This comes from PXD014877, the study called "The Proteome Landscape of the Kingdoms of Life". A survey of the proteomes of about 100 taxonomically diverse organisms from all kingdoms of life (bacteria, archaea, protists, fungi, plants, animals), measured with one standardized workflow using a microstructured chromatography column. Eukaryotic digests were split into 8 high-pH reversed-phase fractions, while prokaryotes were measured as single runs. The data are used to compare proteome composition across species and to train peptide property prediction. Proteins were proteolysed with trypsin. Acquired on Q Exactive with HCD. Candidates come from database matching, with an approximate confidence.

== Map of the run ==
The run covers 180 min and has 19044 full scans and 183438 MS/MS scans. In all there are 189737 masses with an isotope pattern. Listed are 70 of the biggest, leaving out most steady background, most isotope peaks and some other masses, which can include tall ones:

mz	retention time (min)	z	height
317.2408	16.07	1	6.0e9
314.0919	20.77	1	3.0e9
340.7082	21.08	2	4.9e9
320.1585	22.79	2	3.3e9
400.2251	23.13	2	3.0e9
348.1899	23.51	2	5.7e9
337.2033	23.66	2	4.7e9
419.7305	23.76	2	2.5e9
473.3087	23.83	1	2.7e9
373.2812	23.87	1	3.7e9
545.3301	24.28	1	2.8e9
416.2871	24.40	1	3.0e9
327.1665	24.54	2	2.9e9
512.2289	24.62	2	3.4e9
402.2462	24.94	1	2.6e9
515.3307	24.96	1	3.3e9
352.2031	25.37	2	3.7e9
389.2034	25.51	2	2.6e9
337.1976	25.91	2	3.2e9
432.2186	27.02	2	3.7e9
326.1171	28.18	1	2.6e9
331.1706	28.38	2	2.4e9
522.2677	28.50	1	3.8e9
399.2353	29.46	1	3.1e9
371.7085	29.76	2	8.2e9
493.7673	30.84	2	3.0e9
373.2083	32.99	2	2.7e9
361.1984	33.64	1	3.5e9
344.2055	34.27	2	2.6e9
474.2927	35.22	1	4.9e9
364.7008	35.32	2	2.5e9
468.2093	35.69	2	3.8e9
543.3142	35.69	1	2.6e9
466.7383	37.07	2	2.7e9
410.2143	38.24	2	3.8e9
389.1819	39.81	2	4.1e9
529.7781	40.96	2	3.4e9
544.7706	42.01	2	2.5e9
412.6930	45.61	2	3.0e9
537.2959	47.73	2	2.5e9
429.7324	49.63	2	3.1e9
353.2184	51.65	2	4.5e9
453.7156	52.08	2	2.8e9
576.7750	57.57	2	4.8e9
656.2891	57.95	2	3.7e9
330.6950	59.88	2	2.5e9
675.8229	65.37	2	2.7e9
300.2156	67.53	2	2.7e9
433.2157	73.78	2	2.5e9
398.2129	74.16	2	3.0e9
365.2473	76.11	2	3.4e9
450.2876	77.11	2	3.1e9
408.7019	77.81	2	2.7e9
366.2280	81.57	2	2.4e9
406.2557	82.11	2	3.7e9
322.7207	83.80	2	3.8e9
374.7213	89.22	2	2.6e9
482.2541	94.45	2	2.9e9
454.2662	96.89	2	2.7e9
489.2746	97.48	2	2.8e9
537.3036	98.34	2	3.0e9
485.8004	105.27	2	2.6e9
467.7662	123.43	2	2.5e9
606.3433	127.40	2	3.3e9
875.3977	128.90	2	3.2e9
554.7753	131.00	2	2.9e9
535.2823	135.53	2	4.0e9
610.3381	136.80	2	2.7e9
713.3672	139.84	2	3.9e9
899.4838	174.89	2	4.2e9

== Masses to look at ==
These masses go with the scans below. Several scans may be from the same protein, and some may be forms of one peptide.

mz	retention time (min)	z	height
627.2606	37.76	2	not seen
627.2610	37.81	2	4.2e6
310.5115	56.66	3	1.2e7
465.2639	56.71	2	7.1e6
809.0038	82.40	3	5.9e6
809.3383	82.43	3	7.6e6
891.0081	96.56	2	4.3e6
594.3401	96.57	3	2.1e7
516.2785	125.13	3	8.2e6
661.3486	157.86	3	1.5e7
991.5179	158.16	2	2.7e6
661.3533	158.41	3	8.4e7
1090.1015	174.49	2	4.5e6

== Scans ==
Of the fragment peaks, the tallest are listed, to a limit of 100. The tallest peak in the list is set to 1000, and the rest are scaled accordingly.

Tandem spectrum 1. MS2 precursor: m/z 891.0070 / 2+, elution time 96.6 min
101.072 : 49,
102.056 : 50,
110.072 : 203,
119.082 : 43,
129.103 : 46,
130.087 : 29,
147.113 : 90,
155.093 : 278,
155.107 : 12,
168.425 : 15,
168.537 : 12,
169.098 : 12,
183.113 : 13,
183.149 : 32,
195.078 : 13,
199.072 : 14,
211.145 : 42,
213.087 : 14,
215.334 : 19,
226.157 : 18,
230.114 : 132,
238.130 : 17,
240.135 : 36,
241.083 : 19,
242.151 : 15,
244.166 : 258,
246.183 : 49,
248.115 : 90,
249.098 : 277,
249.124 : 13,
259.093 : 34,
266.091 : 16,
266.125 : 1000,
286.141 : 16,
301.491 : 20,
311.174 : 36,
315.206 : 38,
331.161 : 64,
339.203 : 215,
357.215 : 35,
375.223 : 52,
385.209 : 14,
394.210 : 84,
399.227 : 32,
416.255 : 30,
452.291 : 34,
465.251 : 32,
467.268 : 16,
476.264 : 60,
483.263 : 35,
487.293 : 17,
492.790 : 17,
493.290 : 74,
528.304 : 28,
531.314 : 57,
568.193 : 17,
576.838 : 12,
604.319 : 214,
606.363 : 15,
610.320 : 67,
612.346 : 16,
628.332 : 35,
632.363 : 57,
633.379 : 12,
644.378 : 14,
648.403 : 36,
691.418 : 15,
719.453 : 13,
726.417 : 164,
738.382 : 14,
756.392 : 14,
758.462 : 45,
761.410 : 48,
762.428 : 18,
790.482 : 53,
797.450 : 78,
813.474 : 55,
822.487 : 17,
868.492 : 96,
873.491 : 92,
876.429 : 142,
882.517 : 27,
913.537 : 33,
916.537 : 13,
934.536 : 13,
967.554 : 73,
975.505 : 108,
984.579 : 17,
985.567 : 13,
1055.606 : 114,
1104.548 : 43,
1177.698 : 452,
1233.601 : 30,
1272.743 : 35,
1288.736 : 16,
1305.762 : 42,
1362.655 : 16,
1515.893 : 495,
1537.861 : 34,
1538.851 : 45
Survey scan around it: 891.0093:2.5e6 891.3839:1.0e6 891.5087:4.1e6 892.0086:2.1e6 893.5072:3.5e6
Ion assignments: 147.113 is y1 +K; 244.166 is y2 +P; 315.206 is y3 +A; 416.255 is y4 +T; 487.293 is y5 +A; 726.417 is y8 +PAA; 797.450 is y9 +A; 399.227 is y9 2+; 868.492 is y10 +A; 967.554 is y11 +V; 1177.698 is y13 +PI; 1305.762 is y14 +Q; 1515.893 is y16 +PL; 758.462 is y16 2+; 822.487 is y17 2+ +Q; 266.125 is b2 +HQ; 476.264 is b4 +PL; 604.319 is b5 +Q; 913.537 is b8 +PIV; 984.579 is b9 +A; 492.790 is b9 2+; 1055.606 is b10 +A; 528.304 is b10 2+; 576.838 is b11 2+ +P; 612.346 is b12 2+ +A; 1537.861 is b16; 129.103 is y1-H2O; 130.087 is y1-NH3; 226.157 is y2-H2O; 1288.736 is y14-NH3; 644.378 is y14-H2O 2+; 813.474 is y17-H2O 2+; 248.115 is b2-H2O; 249.098 is b2-NH3; 238.130 is a2; 169.098 is internal AP; 183.149 is internal PL-CO; 211.145 is internal PL; 240.135 is internal AAP; 242.151 is internal LQ; 311.174 is internal AAPA; 339.203 is internal QPL; 452.291 is internal LQPI; 101.072 is immonium Q; 110.072 is immonium H; 1538.851 is b16 13C
Match: HQPLQPIVAAPAAATAPK, very strong, 99%
Protein: Disintegrin and metalloproteinase domain-containing protein 17 (ADAM17, A0A8V0XKC2)

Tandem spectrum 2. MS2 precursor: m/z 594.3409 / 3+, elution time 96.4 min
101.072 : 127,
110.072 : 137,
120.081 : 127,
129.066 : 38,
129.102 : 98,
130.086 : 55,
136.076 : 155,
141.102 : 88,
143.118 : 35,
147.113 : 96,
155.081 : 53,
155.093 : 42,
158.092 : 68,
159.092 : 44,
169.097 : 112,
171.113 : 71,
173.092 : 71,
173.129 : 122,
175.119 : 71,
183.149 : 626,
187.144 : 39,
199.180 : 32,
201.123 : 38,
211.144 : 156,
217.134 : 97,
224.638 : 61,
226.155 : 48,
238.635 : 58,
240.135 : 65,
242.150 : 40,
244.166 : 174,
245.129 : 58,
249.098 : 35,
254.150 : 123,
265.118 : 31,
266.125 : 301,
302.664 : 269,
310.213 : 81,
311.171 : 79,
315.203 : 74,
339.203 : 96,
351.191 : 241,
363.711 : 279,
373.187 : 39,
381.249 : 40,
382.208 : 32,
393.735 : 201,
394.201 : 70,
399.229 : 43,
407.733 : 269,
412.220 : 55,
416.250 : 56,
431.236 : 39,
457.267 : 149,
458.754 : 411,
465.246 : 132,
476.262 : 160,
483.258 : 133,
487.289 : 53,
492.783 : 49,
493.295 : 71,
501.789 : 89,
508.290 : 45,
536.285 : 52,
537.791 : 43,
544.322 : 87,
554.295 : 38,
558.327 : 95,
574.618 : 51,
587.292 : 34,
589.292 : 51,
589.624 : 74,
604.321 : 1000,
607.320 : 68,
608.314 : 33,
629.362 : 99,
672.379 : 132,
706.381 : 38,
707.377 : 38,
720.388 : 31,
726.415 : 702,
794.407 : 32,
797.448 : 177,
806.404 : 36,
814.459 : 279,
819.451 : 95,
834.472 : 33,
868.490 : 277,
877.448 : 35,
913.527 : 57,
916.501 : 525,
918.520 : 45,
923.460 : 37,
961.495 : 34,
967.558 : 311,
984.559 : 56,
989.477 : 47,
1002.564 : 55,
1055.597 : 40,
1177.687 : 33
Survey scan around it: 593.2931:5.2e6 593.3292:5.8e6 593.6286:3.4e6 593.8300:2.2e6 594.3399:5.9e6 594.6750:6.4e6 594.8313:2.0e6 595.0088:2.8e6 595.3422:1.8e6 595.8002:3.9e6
The same neutral mass as scan 1, in a different charge state and at about the same time. The peaks in common include that scan's y4, y5, y8, y9, y9 2+, y10, y11 and y13.
Ion assignments: 147.113 is y1 +K; 244.166 is y2 +P; 315.203 is y3 +A; 416.250 is y4 +T; 487.289 is y5 +A; 558.327 is y6 +A; 629.362 is y7 +A; 726.415 is y8 +P; 363.711 is y8 2+; 797.448 is y9 +A; 399.229 is y9 2+; 868.490 is y10 +A; 967.558 is y11 +V; 1177.687 is y13 +PI; 266.125 is b2 +HQ; 476.262 is b4 +PL; 238.635 is b4 2+; 604.321 is b5 +Q; 302.664 is b5 2+; 351.191 is b6 2+ +P; 814.459 is b7 +I; 407.733 is b7 2+; 913.527 is b8 +V; 457.267 is b8 2+; 984.559 is b9 +A; 492.783 is b9 2+; 1055.597 is b10 +A; 129.102 is y1-H2O; 130.086 is y1-NH3; 226.155 is y2-H2O; 249.098 is b2-NH3; 587.292 is b5-NH3; 141.102 is internal AP-CO; 143.118 is internal VA-CO; 155.081 is internal AT-H2O; 169.097 is internal AP; 171.113 is internal VA; 173.092 is internal AT; 183.149 is internal PL-CO; 211.144 is internal PL; 240.135 is internal AAP; 242.150 is internal LQ; 310.213 is internal PIV; 311.171 is internal AAPA; 339.203 is internal QPL; 381.249 is internal PIVA; 412.220 is internal PAAAT; 483.258 is internal PAAATA; 101.072 is immonium Q; 110.072 is immonium H
Match: HQPLQPIVAAPAAATAPK, very strong, 99%
Protein: Disintegrin and metalloproteinase domain-containing protein 17 (ADAM17, A0A8V0XKC2)

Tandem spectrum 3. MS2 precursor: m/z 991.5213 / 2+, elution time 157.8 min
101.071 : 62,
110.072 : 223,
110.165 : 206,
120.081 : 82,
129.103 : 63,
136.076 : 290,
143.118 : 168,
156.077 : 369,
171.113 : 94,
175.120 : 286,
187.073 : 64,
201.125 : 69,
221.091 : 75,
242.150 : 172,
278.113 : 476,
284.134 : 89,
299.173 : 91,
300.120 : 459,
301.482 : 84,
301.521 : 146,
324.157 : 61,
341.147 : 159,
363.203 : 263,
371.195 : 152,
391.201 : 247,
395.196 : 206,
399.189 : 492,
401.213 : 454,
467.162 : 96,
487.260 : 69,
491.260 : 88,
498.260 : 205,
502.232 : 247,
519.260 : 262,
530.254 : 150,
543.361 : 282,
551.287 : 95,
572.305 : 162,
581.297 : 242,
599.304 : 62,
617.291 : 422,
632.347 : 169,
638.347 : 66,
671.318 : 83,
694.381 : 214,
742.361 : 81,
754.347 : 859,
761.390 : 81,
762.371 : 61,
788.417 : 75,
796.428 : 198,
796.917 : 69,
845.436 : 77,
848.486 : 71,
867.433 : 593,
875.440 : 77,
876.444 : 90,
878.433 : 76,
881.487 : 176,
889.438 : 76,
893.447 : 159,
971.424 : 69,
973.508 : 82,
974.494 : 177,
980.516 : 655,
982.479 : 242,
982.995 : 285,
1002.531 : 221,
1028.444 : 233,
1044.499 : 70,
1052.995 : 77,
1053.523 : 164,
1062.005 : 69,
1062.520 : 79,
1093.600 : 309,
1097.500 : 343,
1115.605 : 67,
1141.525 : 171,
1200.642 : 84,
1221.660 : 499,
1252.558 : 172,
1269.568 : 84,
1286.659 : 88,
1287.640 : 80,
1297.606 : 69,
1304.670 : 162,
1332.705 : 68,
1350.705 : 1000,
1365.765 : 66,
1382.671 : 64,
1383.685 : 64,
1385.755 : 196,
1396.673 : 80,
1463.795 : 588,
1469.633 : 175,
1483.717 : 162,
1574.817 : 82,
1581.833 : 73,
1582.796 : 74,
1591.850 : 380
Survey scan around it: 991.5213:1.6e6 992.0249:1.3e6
Ion assignments: 175.120 is y1 +R; 401.213 is y3 +PE; 530.254 is y4 +E; 617.291 is y5 +S; 754.347 is y6 +H; 867.433 is y7 +I; 980.516 is y8 +I; 1093.600 is y9 +I; 1221.660 is y10 +Q; 1350.705 is y11 +E; 1463.795 is y12 +I; 1591.850 is y13 +Q; 796.428 is y13 2+; 881.487 is y15 2+ +GI; 221.091 is b2 +GY; 278.113 is b3 +G; 391.201 is b4 +I; 519.260 is b5 +Q; 632.347 is b6 +I; 761.390 is b7 +E; 889.438 is b8 +Q; 1002.531 is b9 +I; 1115.605 is b10 +I; 1365.765 is b12 +IH; 1581.833 is b14 +SE; 1332.705 is y11-H2O; 1574.817 is y13-NH3; 502.232 is b5-NH3; 363.203 is a4; 491.260 is a5; 982.995 is p-NH3 2+; 143.118 is internal GI-CO; 171.113 is internal GI; 242.150 is internal IQ; 299.173 is internal GIQ; 371.195 is internal QIE; 101.071 is immonium Q; 110.072 is immonium H; 136.076 is immonium Y
Match: GYGIQIEQIIIHSEPER, very strong, 99%
Protein: Disintegrin and metalloproteinase domain-containing protein 17 (ADAM17, A0A8V0XKC2)

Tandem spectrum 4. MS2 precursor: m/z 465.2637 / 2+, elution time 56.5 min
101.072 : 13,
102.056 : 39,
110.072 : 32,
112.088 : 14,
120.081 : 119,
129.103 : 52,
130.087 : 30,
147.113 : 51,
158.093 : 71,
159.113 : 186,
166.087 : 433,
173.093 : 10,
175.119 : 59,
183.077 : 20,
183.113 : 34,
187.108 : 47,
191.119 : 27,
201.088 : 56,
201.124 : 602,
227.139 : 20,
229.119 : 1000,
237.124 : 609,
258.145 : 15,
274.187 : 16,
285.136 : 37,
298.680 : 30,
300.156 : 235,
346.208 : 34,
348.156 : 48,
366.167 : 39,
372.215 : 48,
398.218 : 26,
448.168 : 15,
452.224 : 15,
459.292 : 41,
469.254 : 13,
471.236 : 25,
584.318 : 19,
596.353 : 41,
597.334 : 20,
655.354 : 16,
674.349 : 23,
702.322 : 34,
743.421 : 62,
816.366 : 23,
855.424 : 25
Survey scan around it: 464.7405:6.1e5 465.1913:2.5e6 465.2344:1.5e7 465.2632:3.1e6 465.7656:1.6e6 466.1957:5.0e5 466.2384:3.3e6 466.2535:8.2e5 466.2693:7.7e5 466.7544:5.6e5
Ion assignments: 147.113 is y1 +K; 346.208 is y3 +AQ; 459.292 is y4 +I; 596.353 is y5 +H; 298.680 is y5 2+; 743.421 is y6 +F; 372.215 is y6 2+; 187.108 is b2 +SV; 471.236 is b4 +FH; 584.318 is b5 +I; 655.354 is b6 +A; 129.103 is y1-H2O; 130.087 is y1-NH3; 258.145 is y2-NH3; 159.113 is a2; 101.072 is immonium Q; 110.072 is immonium H; 120.081 is immonium F
Match: SVFHIAQK, very strong, 99%
Protein: Rho GTPase-activating protein 17 (ARHGAP17, A0A8V0Z535)

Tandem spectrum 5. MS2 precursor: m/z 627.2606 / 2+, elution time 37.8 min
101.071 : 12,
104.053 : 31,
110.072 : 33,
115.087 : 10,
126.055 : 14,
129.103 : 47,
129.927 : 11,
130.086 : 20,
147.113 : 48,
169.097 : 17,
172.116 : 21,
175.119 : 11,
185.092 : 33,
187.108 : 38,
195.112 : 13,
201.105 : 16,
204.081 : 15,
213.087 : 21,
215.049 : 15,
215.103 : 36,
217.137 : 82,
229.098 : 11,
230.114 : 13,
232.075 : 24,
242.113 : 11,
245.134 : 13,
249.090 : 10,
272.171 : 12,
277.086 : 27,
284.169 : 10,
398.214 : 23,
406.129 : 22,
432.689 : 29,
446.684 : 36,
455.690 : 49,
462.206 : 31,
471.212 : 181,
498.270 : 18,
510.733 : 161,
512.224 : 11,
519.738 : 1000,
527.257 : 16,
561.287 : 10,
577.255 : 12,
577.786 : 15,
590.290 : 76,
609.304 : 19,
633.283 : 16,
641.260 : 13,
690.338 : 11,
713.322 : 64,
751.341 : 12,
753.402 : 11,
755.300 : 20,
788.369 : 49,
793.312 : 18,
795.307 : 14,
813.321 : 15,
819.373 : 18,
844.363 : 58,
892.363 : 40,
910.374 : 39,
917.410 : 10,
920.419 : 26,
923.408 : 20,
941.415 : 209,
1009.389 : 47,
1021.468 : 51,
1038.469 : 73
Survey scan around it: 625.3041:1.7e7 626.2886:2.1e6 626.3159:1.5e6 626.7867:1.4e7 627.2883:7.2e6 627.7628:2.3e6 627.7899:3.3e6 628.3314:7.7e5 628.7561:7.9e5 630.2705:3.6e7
Ion assignments: 147.113 is y1 +K; 633.283 is y6; 793.312 is y7 +C[Carbamidomethyl]; 1009.389 is y9 +DT; 245.134 is b2 +ML; 129.103 is y1-H2O; 130.086 is y1-NH3; 217.137 is a2; 104.053 is immonium M
Match: MLDTC[Carbamidomethyl]GDAENK, strong, 90%
Protein: Rho GTPase-activating protein 17 (ARHGAP17, A0A8V0Z535)

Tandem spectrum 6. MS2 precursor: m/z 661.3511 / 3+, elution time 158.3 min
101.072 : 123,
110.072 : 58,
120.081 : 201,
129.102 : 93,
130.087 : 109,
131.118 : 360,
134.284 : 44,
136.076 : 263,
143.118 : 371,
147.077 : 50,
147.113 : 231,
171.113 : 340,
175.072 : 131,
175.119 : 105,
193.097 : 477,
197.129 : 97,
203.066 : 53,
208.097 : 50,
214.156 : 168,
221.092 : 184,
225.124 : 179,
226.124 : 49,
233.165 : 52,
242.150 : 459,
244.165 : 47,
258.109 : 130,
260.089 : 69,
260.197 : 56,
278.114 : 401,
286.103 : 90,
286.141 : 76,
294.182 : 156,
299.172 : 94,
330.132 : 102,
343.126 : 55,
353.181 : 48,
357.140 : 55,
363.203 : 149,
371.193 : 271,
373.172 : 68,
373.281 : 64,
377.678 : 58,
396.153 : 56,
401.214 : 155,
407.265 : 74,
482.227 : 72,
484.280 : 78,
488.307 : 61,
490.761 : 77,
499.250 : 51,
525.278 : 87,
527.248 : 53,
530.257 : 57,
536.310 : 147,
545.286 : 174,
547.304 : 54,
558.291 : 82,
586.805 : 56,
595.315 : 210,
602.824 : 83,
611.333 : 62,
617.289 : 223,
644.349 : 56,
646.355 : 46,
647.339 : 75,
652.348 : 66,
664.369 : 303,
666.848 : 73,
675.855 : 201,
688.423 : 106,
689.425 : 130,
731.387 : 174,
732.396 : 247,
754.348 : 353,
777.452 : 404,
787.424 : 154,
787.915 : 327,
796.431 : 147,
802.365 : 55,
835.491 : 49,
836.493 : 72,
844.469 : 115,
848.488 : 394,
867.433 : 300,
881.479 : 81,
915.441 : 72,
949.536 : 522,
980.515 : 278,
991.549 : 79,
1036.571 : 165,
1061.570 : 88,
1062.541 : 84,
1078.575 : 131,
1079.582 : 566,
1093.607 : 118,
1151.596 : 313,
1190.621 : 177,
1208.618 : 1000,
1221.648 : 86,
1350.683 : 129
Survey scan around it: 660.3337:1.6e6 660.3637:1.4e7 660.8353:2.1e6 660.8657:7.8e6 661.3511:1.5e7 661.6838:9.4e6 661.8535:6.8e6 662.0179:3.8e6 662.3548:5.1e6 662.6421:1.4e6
The same neutral mass as scan 3, in a different charge state and at about the same time. Recurring here: scan 3's y4, y5, y6, y7, y8, y9, y13 2+ and y15 2+.
Ion assignments: 175.119 is y1 +R; 401.214 is y3 +PE; 530.257 is y4 +E; 617.289 is y5 +S; 754.348 is y6 +H; 377.678 is y6 2+; 867.433 is y7 +I; 980.515 is y8 +I; 490.761 is y8 2+; 1093.607 is y9 +I; 547.304 is y9 2+; 611.333 is y10 2+ +Q; 675.855 is y11 2+ +E; 732.396 is y12 2+ +I; 796.431 is y13 2+ +Q; 881.479 is y15 2+ +GI; 221.092 is b2 +GY; 278.114 is b3 +G; 602.824 is y10-NH3 2+; 666.848 is y11-H2O 2+; 787.424 is y13-H2O 2+; 787.915 is y13-NH3 2+; 193.097 is a2; 299.172 is internal GIQ; 484.280 is internal IQIE; 499.250 is internal QIEQ; 101.072 is immonium Q; 110.072 is immonium H; 136.076 is immonium Y
Match: GYGIQIEQIIIHSEPER, very strong, 99%
Protein: Disintegrin and metalloproteinase domain-containing protein 17 (ADAM17, A0A8V0XKC2)
Probably mixed in: LQENFSLDLLK/2 at m/z 660.36, with 147.113 is y1; 242.150 is b2; 260.197 is y2; 371.193 is b3; 373.281 is y3; 488.307 is y4; 688.423 is y6; 835.491 is y7; 949.536 is y8; 1078.575 is y9

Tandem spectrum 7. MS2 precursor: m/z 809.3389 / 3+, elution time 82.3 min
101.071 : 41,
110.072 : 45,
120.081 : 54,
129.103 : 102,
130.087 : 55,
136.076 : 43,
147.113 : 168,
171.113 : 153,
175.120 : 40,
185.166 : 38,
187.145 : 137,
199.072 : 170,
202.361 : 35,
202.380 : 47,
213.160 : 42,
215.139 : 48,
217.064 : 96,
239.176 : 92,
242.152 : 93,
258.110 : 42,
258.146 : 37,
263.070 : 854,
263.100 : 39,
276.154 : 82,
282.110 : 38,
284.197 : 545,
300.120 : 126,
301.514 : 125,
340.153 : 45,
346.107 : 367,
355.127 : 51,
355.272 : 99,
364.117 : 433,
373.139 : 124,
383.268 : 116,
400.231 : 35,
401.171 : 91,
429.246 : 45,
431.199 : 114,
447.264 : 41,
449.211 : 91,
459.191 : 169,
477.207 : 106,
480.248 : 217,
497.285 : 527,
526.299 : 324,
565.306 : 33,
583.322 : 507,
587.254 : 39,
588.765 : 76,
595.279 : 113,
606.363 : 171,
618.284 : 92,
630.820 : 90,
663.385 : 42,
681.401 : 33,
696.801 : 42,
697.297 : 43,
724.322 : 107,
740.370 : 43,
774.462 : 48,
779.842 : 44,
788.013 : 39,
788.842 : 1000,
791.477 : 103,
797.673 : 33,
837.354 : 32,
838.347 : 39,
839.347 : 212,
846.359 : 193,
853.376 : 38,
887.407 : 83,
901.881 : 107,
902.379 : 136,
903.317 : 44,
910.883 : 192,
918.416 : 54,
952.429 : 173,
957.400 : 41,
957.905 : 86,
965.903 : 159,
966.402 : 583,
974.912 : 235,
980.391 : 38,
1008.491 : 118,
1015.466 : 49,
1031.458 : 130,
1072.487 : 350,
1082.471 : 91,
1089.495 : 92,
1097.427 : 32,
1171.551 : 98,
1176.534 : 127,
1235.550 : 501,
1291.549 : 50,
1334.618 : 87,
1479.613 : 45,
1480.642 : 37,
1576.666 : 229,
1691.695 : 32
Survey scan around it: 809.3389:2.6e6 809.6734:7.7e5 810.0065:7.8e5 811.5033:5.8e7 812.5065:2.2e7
Ion assignments: 147.113 is y1 +K; 276.154 is y2 +E; 480.248 is y4 +GF; 595.279 is y5 +D; 724.322 is y6 +E; 839.347 is y7 +D; 952.429 is y8 +I; 1089.495 is y9 +H; 1176.534 is y10 +S; 588.765 is y10 2+; 1291.549 is y11 +D; 696.801 is y12 2+ +T; 1479.613 is y13 +S; 1576.666 is y14 +P; 788.842 is y14 2+; 1691.695 is y15 +D; 846.359 is y15 2+; 910.883 is y16 2+ +E; 974.912 is y17 2+ +Q; 1031.458 is y18 2+ +I; 263.070 is b2 +M[Oxidation]D; 364.117 is b3 +T; 477.207 is b4 +I; 129.103 is y1-H2O; 130.087 is y1-NH3; 258.146 is y2-H2O; 779.842 is y14-H2O 2+; 837.354 is y15-H2O 2+; 901.881 is y16-H2O 2+; 902.379 is y16-NH3 2+; 965.903 is y17-H2O 2+; 966.402 is y17-NH3 2+; 199.072 is b2-CH4SO; 300.120 is b3-CH4SO; 346.107 is b3-H2O; 459.191 is b4-H2O; 587.254 is b5-H2O; 449.211 is a4; 187.145 is internal TI-CO; 215.139 is internal TI; 242.152 is internal IQ; 258.110 is internal QE; 355.127 is internal QED-H2O; 373.139 is internal QED; 401.171 is internal DPST; 101.071 is immonium Q; 110.072 is immonium H; 120.081 is immonium F; 697.297 is y12 2+ 13C
Match: M[Oxidation]DTIQEDPSTDSHIDEDGFEK via the M+1 peak, very strong, 99%
Protein: Disintegrin and metalloproteinase domain-containing protein 17 (ADAM17, A0A8V0XKC2)

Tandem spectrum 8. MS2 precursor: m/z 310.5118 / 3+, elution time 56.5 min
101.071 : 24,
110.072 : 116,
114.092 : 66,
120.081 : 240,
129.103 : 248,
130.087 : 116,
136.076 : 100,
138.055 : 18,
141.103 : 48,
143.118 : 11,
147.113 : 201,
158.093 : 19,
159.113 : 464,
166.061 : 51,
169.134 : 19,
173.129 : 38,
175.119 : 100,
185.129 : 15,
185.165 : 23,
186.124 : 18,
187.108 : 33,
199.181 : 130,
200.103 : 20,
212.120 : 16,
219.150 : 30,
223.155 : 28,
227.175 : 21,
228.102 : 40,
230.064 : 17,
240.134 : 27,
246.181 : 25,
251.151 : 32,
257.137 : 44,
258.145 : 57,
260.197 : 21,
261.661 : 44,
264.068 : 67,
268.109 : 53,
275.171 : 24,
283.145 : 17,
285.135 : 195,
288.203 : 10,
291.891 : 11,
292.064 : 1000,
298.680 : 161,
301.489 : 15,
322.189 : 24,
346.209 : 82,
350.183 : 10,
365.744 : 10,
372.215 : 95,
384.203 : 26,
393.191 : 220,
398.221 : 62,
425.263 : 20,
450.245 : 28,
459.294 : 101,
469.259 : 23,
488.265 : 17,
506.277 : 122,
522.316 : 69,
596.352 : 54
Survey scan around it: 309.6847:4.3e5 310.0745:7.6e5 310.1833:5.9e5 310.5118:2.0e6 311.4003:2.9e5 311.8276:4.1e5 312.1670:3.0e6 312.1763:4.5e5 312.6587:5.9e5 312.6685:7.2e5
Same neutral mass as scan 4, at another charge and at about the same time. Recurring here: scan 4's b2, y1, y3, y4, y5, y5 2+ and y6 2+.
Ion assignments: 147.113 is y1 +K; 275.171 is y2 +Q; 346.209 is y3 +A; 459.294 is y4 +I; 596.352 is y5 +H; 298.680 is y5 2+; 372.215 is y6 2+ +F; 187.108 is b2 +SV; 129.103 is y1-H2O; 130.087 is y1-NH3; 258.145 is y2-NH3; 159.113 is a2; 322.189 is internal HIA; 384.203 is internal VFH; 398.221 is internal FHI; 450.245 is internal HIAQ; 469.259 is internal FHIA; 101.071 is immonium Q; 110.072 is immonium H; 120.081 is immonium F
Match: SVFHIAQK, very strong, 99%
Protein: Rho GTPase-activating protein 17 (ARHGAP17, A0A8V0Z535)

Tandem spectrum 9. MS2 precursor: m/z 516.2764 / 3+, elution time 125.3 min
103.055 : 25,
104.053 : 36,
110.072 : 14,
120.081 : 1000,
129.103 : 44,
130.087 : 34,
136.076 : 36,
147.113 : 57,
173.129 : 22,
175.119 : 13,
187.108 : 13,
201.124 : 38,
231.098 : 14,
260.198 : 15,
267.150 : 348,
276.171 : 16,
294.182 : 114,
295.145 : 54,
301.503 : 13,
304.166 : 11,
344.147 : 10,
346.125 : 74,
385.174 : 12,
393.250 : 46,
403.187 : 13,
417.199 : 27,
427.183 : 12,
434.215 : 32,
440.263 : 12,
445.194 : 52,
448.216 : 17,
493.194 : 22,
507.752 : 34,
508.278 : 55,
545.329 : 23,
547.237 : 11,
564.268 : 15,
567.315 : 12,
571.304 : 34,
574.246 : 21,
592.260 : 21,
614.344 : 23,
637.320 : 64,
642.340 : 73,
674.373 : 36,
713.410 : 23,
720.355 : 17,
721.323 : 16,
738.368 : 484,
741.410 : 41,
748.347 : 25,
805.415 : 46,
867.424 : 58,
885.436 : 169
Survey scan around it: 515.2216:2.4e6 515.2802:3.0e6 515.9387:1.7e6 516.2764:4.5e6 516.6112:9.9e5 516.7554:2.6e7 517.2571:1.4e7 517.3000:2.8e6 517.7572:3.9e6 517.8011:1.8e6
Ion assignments: 147.113 is y1 +K; 260.198 is y2 +L; 545.329 is y5 +GDL; 674.373 is y6 +E; 805.415 is y7 +M; 440.263 is b4; 571.304 is b5 +M; 642.340 is b6 +A; 741.410 is b7 +V; 129.103 is y1-H2O; 130.087 is y1-NH3; 614.344 is a6; 713.410 is a7; 104.053 is immonium M
Match: RPVSMAVMEGDLLK via the M+1 peak, strong, 90%
Protein: Rho GTPase-activating protein 17 (ARHGAP17, A0A8V0Z535)

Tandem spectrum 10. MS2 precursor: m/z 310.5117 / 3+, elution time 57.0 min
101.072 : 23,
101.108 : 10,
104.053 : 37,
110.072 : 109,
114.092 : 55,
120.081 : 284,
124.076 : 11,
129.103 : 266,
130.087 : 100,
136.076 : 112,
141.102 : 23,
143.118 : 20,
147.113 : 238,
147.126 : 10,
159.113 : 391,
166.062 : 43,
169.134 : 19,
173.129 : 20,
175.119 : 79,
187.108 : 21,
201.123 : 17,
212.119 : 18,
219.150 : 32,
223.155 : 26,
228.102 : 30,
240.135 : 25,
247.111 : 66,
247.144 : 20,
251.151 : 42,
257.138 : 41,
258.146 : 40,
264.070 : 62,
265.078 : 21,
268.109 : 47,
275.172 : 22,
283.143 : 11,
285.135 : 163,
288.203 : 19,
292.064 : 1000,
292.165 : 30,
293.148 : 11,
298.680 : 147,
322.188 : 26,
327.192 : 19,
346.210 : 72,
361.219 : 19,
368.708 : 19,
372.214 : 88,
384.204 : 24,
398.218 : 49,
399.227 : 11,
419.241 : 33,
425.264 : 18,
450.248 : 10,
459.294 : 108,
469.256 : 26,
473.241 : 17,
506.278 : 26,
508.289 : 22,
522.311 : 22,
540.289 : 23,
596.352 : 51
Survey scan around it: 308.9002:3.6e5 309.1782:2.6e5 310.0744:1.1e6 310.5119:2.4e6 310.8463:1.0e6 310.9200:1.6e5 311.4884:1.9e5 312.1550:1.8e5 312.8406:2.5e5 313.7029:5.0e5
The same precursor as scan 8. Recurring here: scan 8's b2, y1, y2, y3, y4, y5, y5 2+ and y6 2+.
Ion assignments: 147.113 is y1 +K; 275.172 is y2 +Q; 346.210 is y3 +A; 459.294 is y4 +I; 596.352 is y5 +H; 298.680 is y5 2+; 372.214 is y6 2+ +F; 187.108 is b2 +SV; 129.103 is y1-H2O; 130.087 is y1-NH3; 258.146 is y2-NH3; 159.113 is a2; 322.188 is internal HIA; 384.204 is internal VFH; 398.218 is internal FHI; 450.248 is internal HIAQ; 469.256 is internal FHIA; 101.072 is immonium Q; 101.108 is immonium K; 110.072 is immonium H; 120.081 is immonium F
Match: SVFHIAQK, very strong, 99%
Protein: Rho GTPase-activating protein 17 (ARHGAP17, A0A8V0Z535)

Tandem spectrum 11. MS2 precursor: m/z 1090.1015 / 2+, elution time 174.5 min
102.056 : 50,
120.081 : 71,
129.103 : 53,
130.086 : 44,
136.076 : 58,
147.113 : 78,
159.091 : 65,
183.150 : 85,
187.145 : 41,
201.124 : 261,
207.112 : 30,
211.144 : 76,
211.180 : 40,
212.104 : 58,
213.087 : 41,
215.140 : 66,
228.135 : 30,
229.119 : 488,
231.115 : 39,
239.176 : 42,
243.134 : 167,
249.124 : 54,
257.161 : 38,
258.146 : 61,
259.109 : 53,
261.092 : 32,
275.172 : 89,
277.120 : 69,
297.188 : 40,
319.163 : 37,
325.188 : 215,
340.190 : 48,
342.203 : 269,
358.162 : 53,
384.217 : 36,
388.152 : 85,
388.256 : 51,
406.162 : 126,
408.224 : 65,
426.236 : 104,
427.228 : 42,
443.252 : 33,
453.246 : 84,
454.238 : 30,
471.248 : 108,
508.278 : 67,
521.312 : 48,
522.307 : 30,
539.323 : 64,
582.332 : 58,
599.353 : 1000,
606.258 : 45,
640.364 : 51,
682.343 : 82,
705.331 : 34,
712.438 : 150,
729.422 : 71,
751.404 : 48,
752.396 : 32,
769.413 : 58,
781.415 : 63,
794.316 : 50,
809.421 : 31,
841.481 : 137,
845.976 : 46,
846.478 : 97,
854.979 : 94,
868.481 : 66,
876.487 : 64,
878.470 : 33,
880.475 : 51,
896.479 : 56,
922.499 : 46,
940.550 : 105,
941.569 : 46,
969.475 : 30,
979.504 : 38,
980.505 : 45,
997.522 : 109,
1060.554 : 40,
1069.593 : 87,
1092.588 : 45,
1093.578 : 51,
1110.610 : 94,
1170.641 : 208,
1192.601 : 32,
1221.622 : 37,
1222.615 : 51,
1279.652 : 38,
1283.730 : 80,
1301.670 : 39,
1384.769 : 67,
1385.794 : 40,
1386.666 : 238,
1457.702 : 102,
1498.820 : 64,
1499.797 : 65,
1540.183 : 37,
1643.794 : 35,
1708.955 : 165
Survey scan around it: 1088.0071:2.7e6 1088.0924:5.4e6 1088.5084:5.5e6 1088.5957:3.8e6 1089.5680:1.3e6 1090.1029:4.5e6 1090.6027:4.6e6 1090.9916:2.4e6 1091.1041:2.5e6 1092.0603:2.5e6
Ion assignments: 147.113 is y1 +K; 275.172 is y2 +Q; 388.256 is y3 +I; 599.353 is y5 +PN; 712.438 is y6 +I; 841.481 is y7 +E; 940.550 is y8 +V; 1069.593 is y9 +E; 1170.641 is y10 +T; 1283.730 is y11 +L; 1384.769 is y12 +T; 1498.820 is y13 +N; 1708.955 is y15 +PL; 854.979 is y15 2+; 229.119 is b2 +DI; 342.203 is b3 +L; 471.248 is b4 +E; 896.479 is b8; 1110.610 is b10 +LT; 129.103 is y1-H2O; 130.086 is y1-NH3; 257.161 is y2-H2O; 258.146 is y2-NH3; 582.332 is y5-NH3; 845.976 is y15-H2O 2+; 878.470 is b8-H2O; 1092.588 is b10-H2O; 1093.578 is b10-NH3; 1222.615 is b11-NH3; 201.124 is a2; 443.252 is a4; 868.481 is a8; 183.150 is internal PL-CO; 187.145 is internal TL-CO; 211.144 is internal PL; 212.104 is internal PN; 215.140 is internal TL; 228.135 is internal LN; 243.134 is internal LE; 325.188 is internal PLN; 340.190 is internal LEP; 358.162 is internal EVE; 426.236 is internal PLNT; 453.246 is internal PNIQ; 539.323 is internal PLNTL; 102.056 is immonium E
Match: DILEPLNTLTEVEIPNIQK, very strong, 99%
Protein: Rho GTPase-activating protein 17 (ARHGAP17, A0A8V0Z535)
Probably mixed in: EFEMWAPDMYVVTYVGDK/2 at m/z 1090.48, with 277.120 is b2; 319.163 is y3; 406.162 is b3; 682.343 is y6; 781.415 is y7; 794.316 is b6; 880.475 is y8; 1386.666 is y12; 1457.702 is y13; 1643.794 is y14

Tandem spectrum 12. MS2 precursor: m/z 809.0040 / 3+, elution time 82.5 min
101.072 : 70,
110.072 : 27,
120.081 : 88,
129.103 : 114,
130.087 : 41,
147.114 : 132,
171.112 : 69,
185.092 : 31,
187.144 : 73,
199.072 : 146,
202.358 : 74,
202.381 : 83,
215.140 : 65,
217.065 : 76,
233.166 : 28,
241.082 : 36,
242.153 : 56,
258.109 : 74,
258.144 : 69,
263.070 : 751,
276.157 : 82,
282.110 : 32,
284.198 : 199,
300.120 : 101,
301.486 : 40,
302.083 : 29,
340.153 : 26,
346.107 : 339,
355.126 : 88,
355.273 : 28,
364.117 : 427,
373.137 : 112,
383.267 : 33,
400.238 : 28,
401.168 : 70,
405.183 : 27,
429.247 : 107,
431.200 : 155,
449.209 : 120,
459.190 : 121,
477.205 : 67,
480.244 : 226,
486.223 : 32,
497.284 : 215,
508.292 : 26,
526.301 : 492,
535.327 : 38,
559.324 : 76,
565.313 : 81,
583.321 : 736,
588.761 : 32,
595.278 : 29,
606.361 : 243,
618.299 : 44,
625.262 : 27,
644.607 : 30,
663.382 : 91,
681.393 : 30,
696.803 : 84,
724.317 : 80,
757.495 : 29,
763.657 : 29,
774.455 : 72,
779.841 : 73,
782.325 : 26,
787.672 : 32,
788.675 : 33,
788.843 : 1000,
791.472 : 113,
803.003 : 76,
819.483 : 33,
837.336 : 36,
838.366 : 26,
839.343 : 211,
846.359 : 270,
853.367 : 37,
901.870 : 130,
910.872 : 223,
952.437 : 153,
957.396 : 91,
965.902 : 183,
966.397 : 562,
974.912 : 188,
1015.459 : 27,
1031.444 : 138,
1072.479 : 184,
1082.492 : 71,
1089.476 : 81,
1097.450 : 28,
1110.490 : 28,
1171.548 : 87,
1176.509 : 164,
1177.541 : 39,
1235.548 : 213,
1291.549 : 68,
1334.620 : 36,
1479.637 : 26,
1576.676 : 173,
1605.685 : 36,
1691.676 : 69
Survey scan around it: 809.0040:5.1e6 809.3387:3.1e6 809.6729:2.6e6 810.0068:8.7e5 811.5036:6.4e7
Ion assignments: 147.114 is y1 +K; 276.157 is y2 +E; 480.244 is y4 +GF; 595.278 is y5 +D; 724.317 is y6 +E; 839.343 is y7 +D; 952.437 is y8 +I; 1089.476 is y9 +H; 1176.509 is y10 +S; 588.761 is y10 2+; 1291.549 is y11 +D; 696.803 is y12 2+ +T; 1479.637 is y13 +S; 1576.676 is y14 +P; 788.843 is y14 2+; 1691.676 is y15 +D; 846.359 is y15 2+; 910.872 is y16 2+ +E; 974.912 is y17 2+ +Q; 1031.444 is y18 2+ +I; 263.070 is b2 +M[Oxidation]D; 364.117 is b3 +T; 477.205 is b4 +I; 129.103 is y1-H2O; 130.087 is y1-NH3; 258.144 is y2-H2O; 1072.479 is y9-NH3; 779.841 is y14-H2O 2+; 837.336 is y15-H2O 2+; 901.870 is y16-H2O 2+; 965.902 is y17-H2O 2+; 966.397 is y17-NH3 2+; 199.072 is b2-CH4SO; 300.120 is b3-CH4SO; 346.107 is b3-H2O; 459.190 is b4-H2O; 449.209 is a4; 787.672 is p-CH4SO 3+; 803.003 is p-H2O 3+; 185.092 is internal PS; 187.144 is internal TI-CO; 215.140 is internal TI; 242.153 is internal IQ; 258.109 is internal QE; 355.126 is internal QED-H2O; 373.137 is internal QED; 401.168 is internal DPST; 486.223 is internal IQED; 625.262 is internal PSTDSH; 101.072 is immonium Q; 110.072 is immonium H; 120.081 is immonium F
Match: M[Oxidation]DTIQEDPSTDSHIDEDGFEK, very strong, 99%
Protein: Disintegrin and metalloproteinase domain-containing protein 17 (ADAM17, A0A8V0XKC2)

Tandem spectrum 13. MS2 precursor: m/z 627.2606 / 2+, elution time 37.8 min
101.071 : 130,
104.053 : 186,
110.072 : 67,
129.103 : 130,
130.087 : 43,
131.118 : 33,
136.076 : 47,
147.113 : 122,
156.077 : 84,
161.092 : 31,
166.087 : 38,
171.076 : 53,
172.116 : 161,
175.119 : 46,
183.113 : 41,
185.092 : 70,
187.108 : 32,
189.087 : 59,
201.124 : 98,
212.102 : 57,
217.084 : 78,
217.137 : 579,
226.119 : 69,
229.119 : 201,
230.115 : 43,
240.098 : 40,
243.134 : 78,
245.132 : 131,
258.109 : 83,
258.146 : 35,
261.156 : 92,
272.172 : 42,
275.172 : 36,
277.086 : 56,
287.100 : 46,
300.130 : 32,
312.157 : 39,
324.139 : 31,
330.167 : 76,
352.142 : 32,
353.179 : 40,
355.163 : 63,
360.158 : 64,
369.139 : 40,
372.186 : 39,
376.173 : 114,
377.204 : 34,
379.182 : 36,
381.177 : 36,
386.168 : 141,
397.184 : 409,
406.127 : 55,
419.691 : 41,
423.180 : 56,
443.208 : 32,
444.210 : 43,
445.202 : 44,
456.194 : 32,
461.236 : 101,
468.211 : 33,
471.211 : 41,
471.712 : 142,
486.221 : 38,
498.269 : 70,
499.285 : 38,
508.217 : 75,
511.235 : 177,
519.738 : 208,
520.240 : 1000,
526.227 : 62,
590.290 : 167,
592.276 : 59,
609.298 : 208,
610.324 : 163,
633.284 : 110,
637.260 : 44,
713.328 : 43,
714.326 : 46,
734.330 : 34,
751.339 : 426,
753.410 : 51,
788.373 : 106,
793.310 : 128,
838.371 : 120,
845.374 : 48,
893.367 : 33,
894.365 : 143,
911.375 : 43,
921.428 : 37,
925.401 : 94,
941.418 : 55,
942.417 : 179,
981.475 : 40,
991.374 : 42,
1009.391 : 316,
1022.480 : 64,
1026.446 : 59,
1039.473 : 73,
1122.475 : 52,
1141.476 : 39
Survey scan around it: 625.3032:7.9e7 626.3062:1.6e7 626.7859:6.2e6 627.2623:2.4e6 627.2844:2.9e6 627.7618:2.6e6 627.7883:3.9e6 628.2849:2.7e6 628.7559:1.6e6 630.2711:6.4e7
Same precursor as scan 5 and at about the same time. The peaks in common include that scan's b2, y1, y6, y7 and y9.
Ion assignments: 147.113 is y1 +K; 261.156 is y2 +N; 461.236 is y4 +AE; 633.284 is y6 +GD; 793.310 is y7 +C[Carbamidomethyl]; 894.365 is y8 +T; 1009.391 is y9 +D; 1122.475 is y10 +L; 245.132 is b2 +ML; 360.158 is b3 +D; 129.103 is y1-H2O; 130.087 is y1-NH3; 372.186 is y3-H2O; 444.210 is y4-NH3; 991.374 is y9-H2O; 217.137 is a2; 312.157 is internal LDT-H2O; 330.167 is internal LDT; 104.053 is immonium M
Match: MLDTC[Carbamidomethyl]GDAENK, very strong, 99%
Protein: Rho GTPase-activating protein 17 (ARHGAP17, A0A8V0Z535)

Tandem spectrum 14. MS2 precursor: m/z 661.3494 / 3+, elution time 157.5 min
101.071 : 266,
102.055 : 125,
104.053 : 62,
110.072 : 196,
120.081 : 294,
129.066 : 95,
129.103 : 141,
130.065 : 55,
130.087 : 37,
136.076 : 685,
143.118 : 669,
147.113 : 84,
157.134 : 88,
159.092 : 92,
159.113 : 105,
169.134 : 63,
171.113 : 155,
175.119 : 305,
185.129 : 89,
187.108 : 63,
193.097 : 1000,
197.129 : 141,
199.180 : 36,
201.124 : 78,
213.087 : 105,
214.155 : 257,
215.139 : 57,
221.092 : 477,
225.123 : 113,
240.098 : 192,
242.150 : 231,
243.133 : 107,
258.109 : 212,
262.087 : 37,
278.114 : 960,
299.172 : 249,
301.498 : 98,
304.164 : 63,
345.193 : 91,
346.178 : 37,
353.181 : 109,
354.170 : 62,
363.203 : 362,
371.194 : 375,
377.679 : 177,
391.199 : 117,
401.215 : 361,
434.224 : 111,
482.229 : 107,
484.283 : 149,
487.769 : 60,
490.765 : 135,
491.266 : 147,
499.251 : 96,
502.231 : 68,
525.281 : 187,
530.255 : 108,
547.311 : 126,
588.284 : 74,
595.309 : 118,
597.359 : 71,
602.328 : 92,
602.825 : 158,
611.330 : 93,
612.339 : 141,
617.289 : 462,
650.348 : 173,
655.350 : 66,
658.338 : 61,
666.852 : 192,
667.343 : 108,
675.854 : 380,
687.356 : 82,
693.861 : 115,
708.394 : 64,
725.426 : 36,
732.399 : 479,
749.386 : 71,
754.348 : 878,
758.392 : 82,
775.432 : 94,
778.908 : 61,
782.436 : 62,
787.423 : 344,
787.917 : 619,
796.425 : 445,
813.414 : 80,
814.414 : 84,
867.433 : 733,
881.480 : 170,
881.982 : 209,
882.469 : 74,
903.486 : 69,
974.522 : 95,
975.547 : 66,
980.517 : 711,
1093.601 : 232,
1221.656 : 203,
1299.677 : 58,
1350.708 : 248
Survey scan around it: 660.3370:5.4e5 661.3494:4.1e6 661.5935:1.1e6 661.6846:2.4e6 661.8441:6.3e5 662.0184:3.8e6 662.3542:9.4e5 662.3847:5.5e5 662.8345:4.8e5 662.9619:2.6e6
Same neutral mass as scan 3, in a different charge state and at about the same time. Shared peaks include scan 3's y6, y7, y8, y9, y10, y11, y13 2+ and y15 2+.
Ion assignments: 175.119 is y1 +R; 304.164 is y2 +E; 401.215 is y3 +P; 530.255 is y4 +E; 617.289 is y5 +S; 754.348 is y6 +H; 377.679 is y6 2+; 867.433 is y7 +I; 434.224 is y7 2+; 980.517 is y8 +I; 490.765 is y8 2+; 1093.601 is y9 +I; 547.311 is y9 2+; 1221.656 is y10 +Q; 611.330 is y10 2+; 1350.708 is y11 +E; 675.854 is y11 2+; 732.399 is y12 2+ +I; 796.425 is y13 2+ +Q; 881.480 is y15 2+ +GI; 221.092 is b2 +GY; 278.114 is b3 +G; 391.199 is b4 +I; 602.328 is y10-H2O 2+; 602.825 is y10-NH3 2+; 666.852 is y11-H2O 2+; 667.343 is y11-NH3 2+; 787.423 is y13-H2O 2+; 787.917 is y13-NH3 2+; 502.231 is b5-NH3; 193.097 is a2; 363.203 is a4; 655.350 is p-H2O 3+; 143.118 is internal GI-CO; 171.113 is internal GI; 214.155 is internal IQ-CO; 215.139 is internal IE-CO; 225.123 is internal IE-H2O; 240.098 is internal EQ-H2O; 242.150 is internal IQ; 243.133 is internal IE; 258.109 is internal EQ; 299.172 is internal GIQ; 353.181 is internal QIE-H2O; 371.194 is internal QIE; 499.251 is internal QIEQ; 101.071 is immonium Q; 102.055 is immonium E; 110.072 is immonium H; 136.076 is immonium Y; 491.266 is y8 2+ 13C; 881.982 is y15 2+ 13C
Match: GYGIQIEQIIIHSEPER, very strong, 99%
Protein: Disintegrin and metalloproteinase domain-containing protein 17 (ADAM17, A0A8V0XKC2)

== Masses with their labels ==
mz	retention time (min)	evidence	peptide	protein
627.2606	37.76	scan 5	MLDTC[Carbamidomethyl]GDAENK	ARHGAP17
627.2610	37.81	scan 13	MLDTC[Carbamidomethyl]GDAENK	ARHGAP17
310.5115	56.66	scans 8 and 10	SVFHIAQK	ARHGAP17
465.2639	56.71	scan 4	SVFHIAQK	ARHGAP17
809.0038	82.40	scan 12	M[Oxidation]DTIQEDPSTDSHIDEDGFEK	ADAM17
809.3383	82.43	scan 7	M[Oxidation]DTIQEDPSTDSHIDEDGFEK via the M+1 peak	ADAM17
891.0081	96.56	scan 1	HQPLQPIVAAPAAATAPK	ADAM17
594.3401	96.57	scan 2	HQPLQPIVAAPAAATAPK	ADAM17
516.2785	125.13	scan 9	RPVSMAVMEGDLLK via the M+1 peak	ARHGAP17
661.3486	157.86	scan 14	GYGIQIEQIIIHSEPER	ADAM17
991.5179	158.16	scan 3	GYGIQIEQIIIHSEPER	ADAM17
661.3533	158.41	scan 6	GYGIQIEQIIIHSEPER	ADAM17
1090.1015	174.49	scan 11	DILEPLNTLTEVEIPNIQK	ARHGAP17

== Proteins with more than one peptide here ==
- Scans 1, 2, 3, 6, 7, 12 and 14: 3 peptides of Disintegrin and metalloproteinase domain-containing protein 17 (ADAM17, A0A8V0XKC2). These scans cover residues 318-334, 785-802 and 808-828 of its 873 residues.
- Scans 4, 5, 8, 9, 10, 11 and 13: 4 peptides of Rho GTPase-activating protein 17 (ARHGAP17, A0A8V0Z535). These scans cover residues 41-48, 94-104, 119-137 and 482-495 of its 881 residues.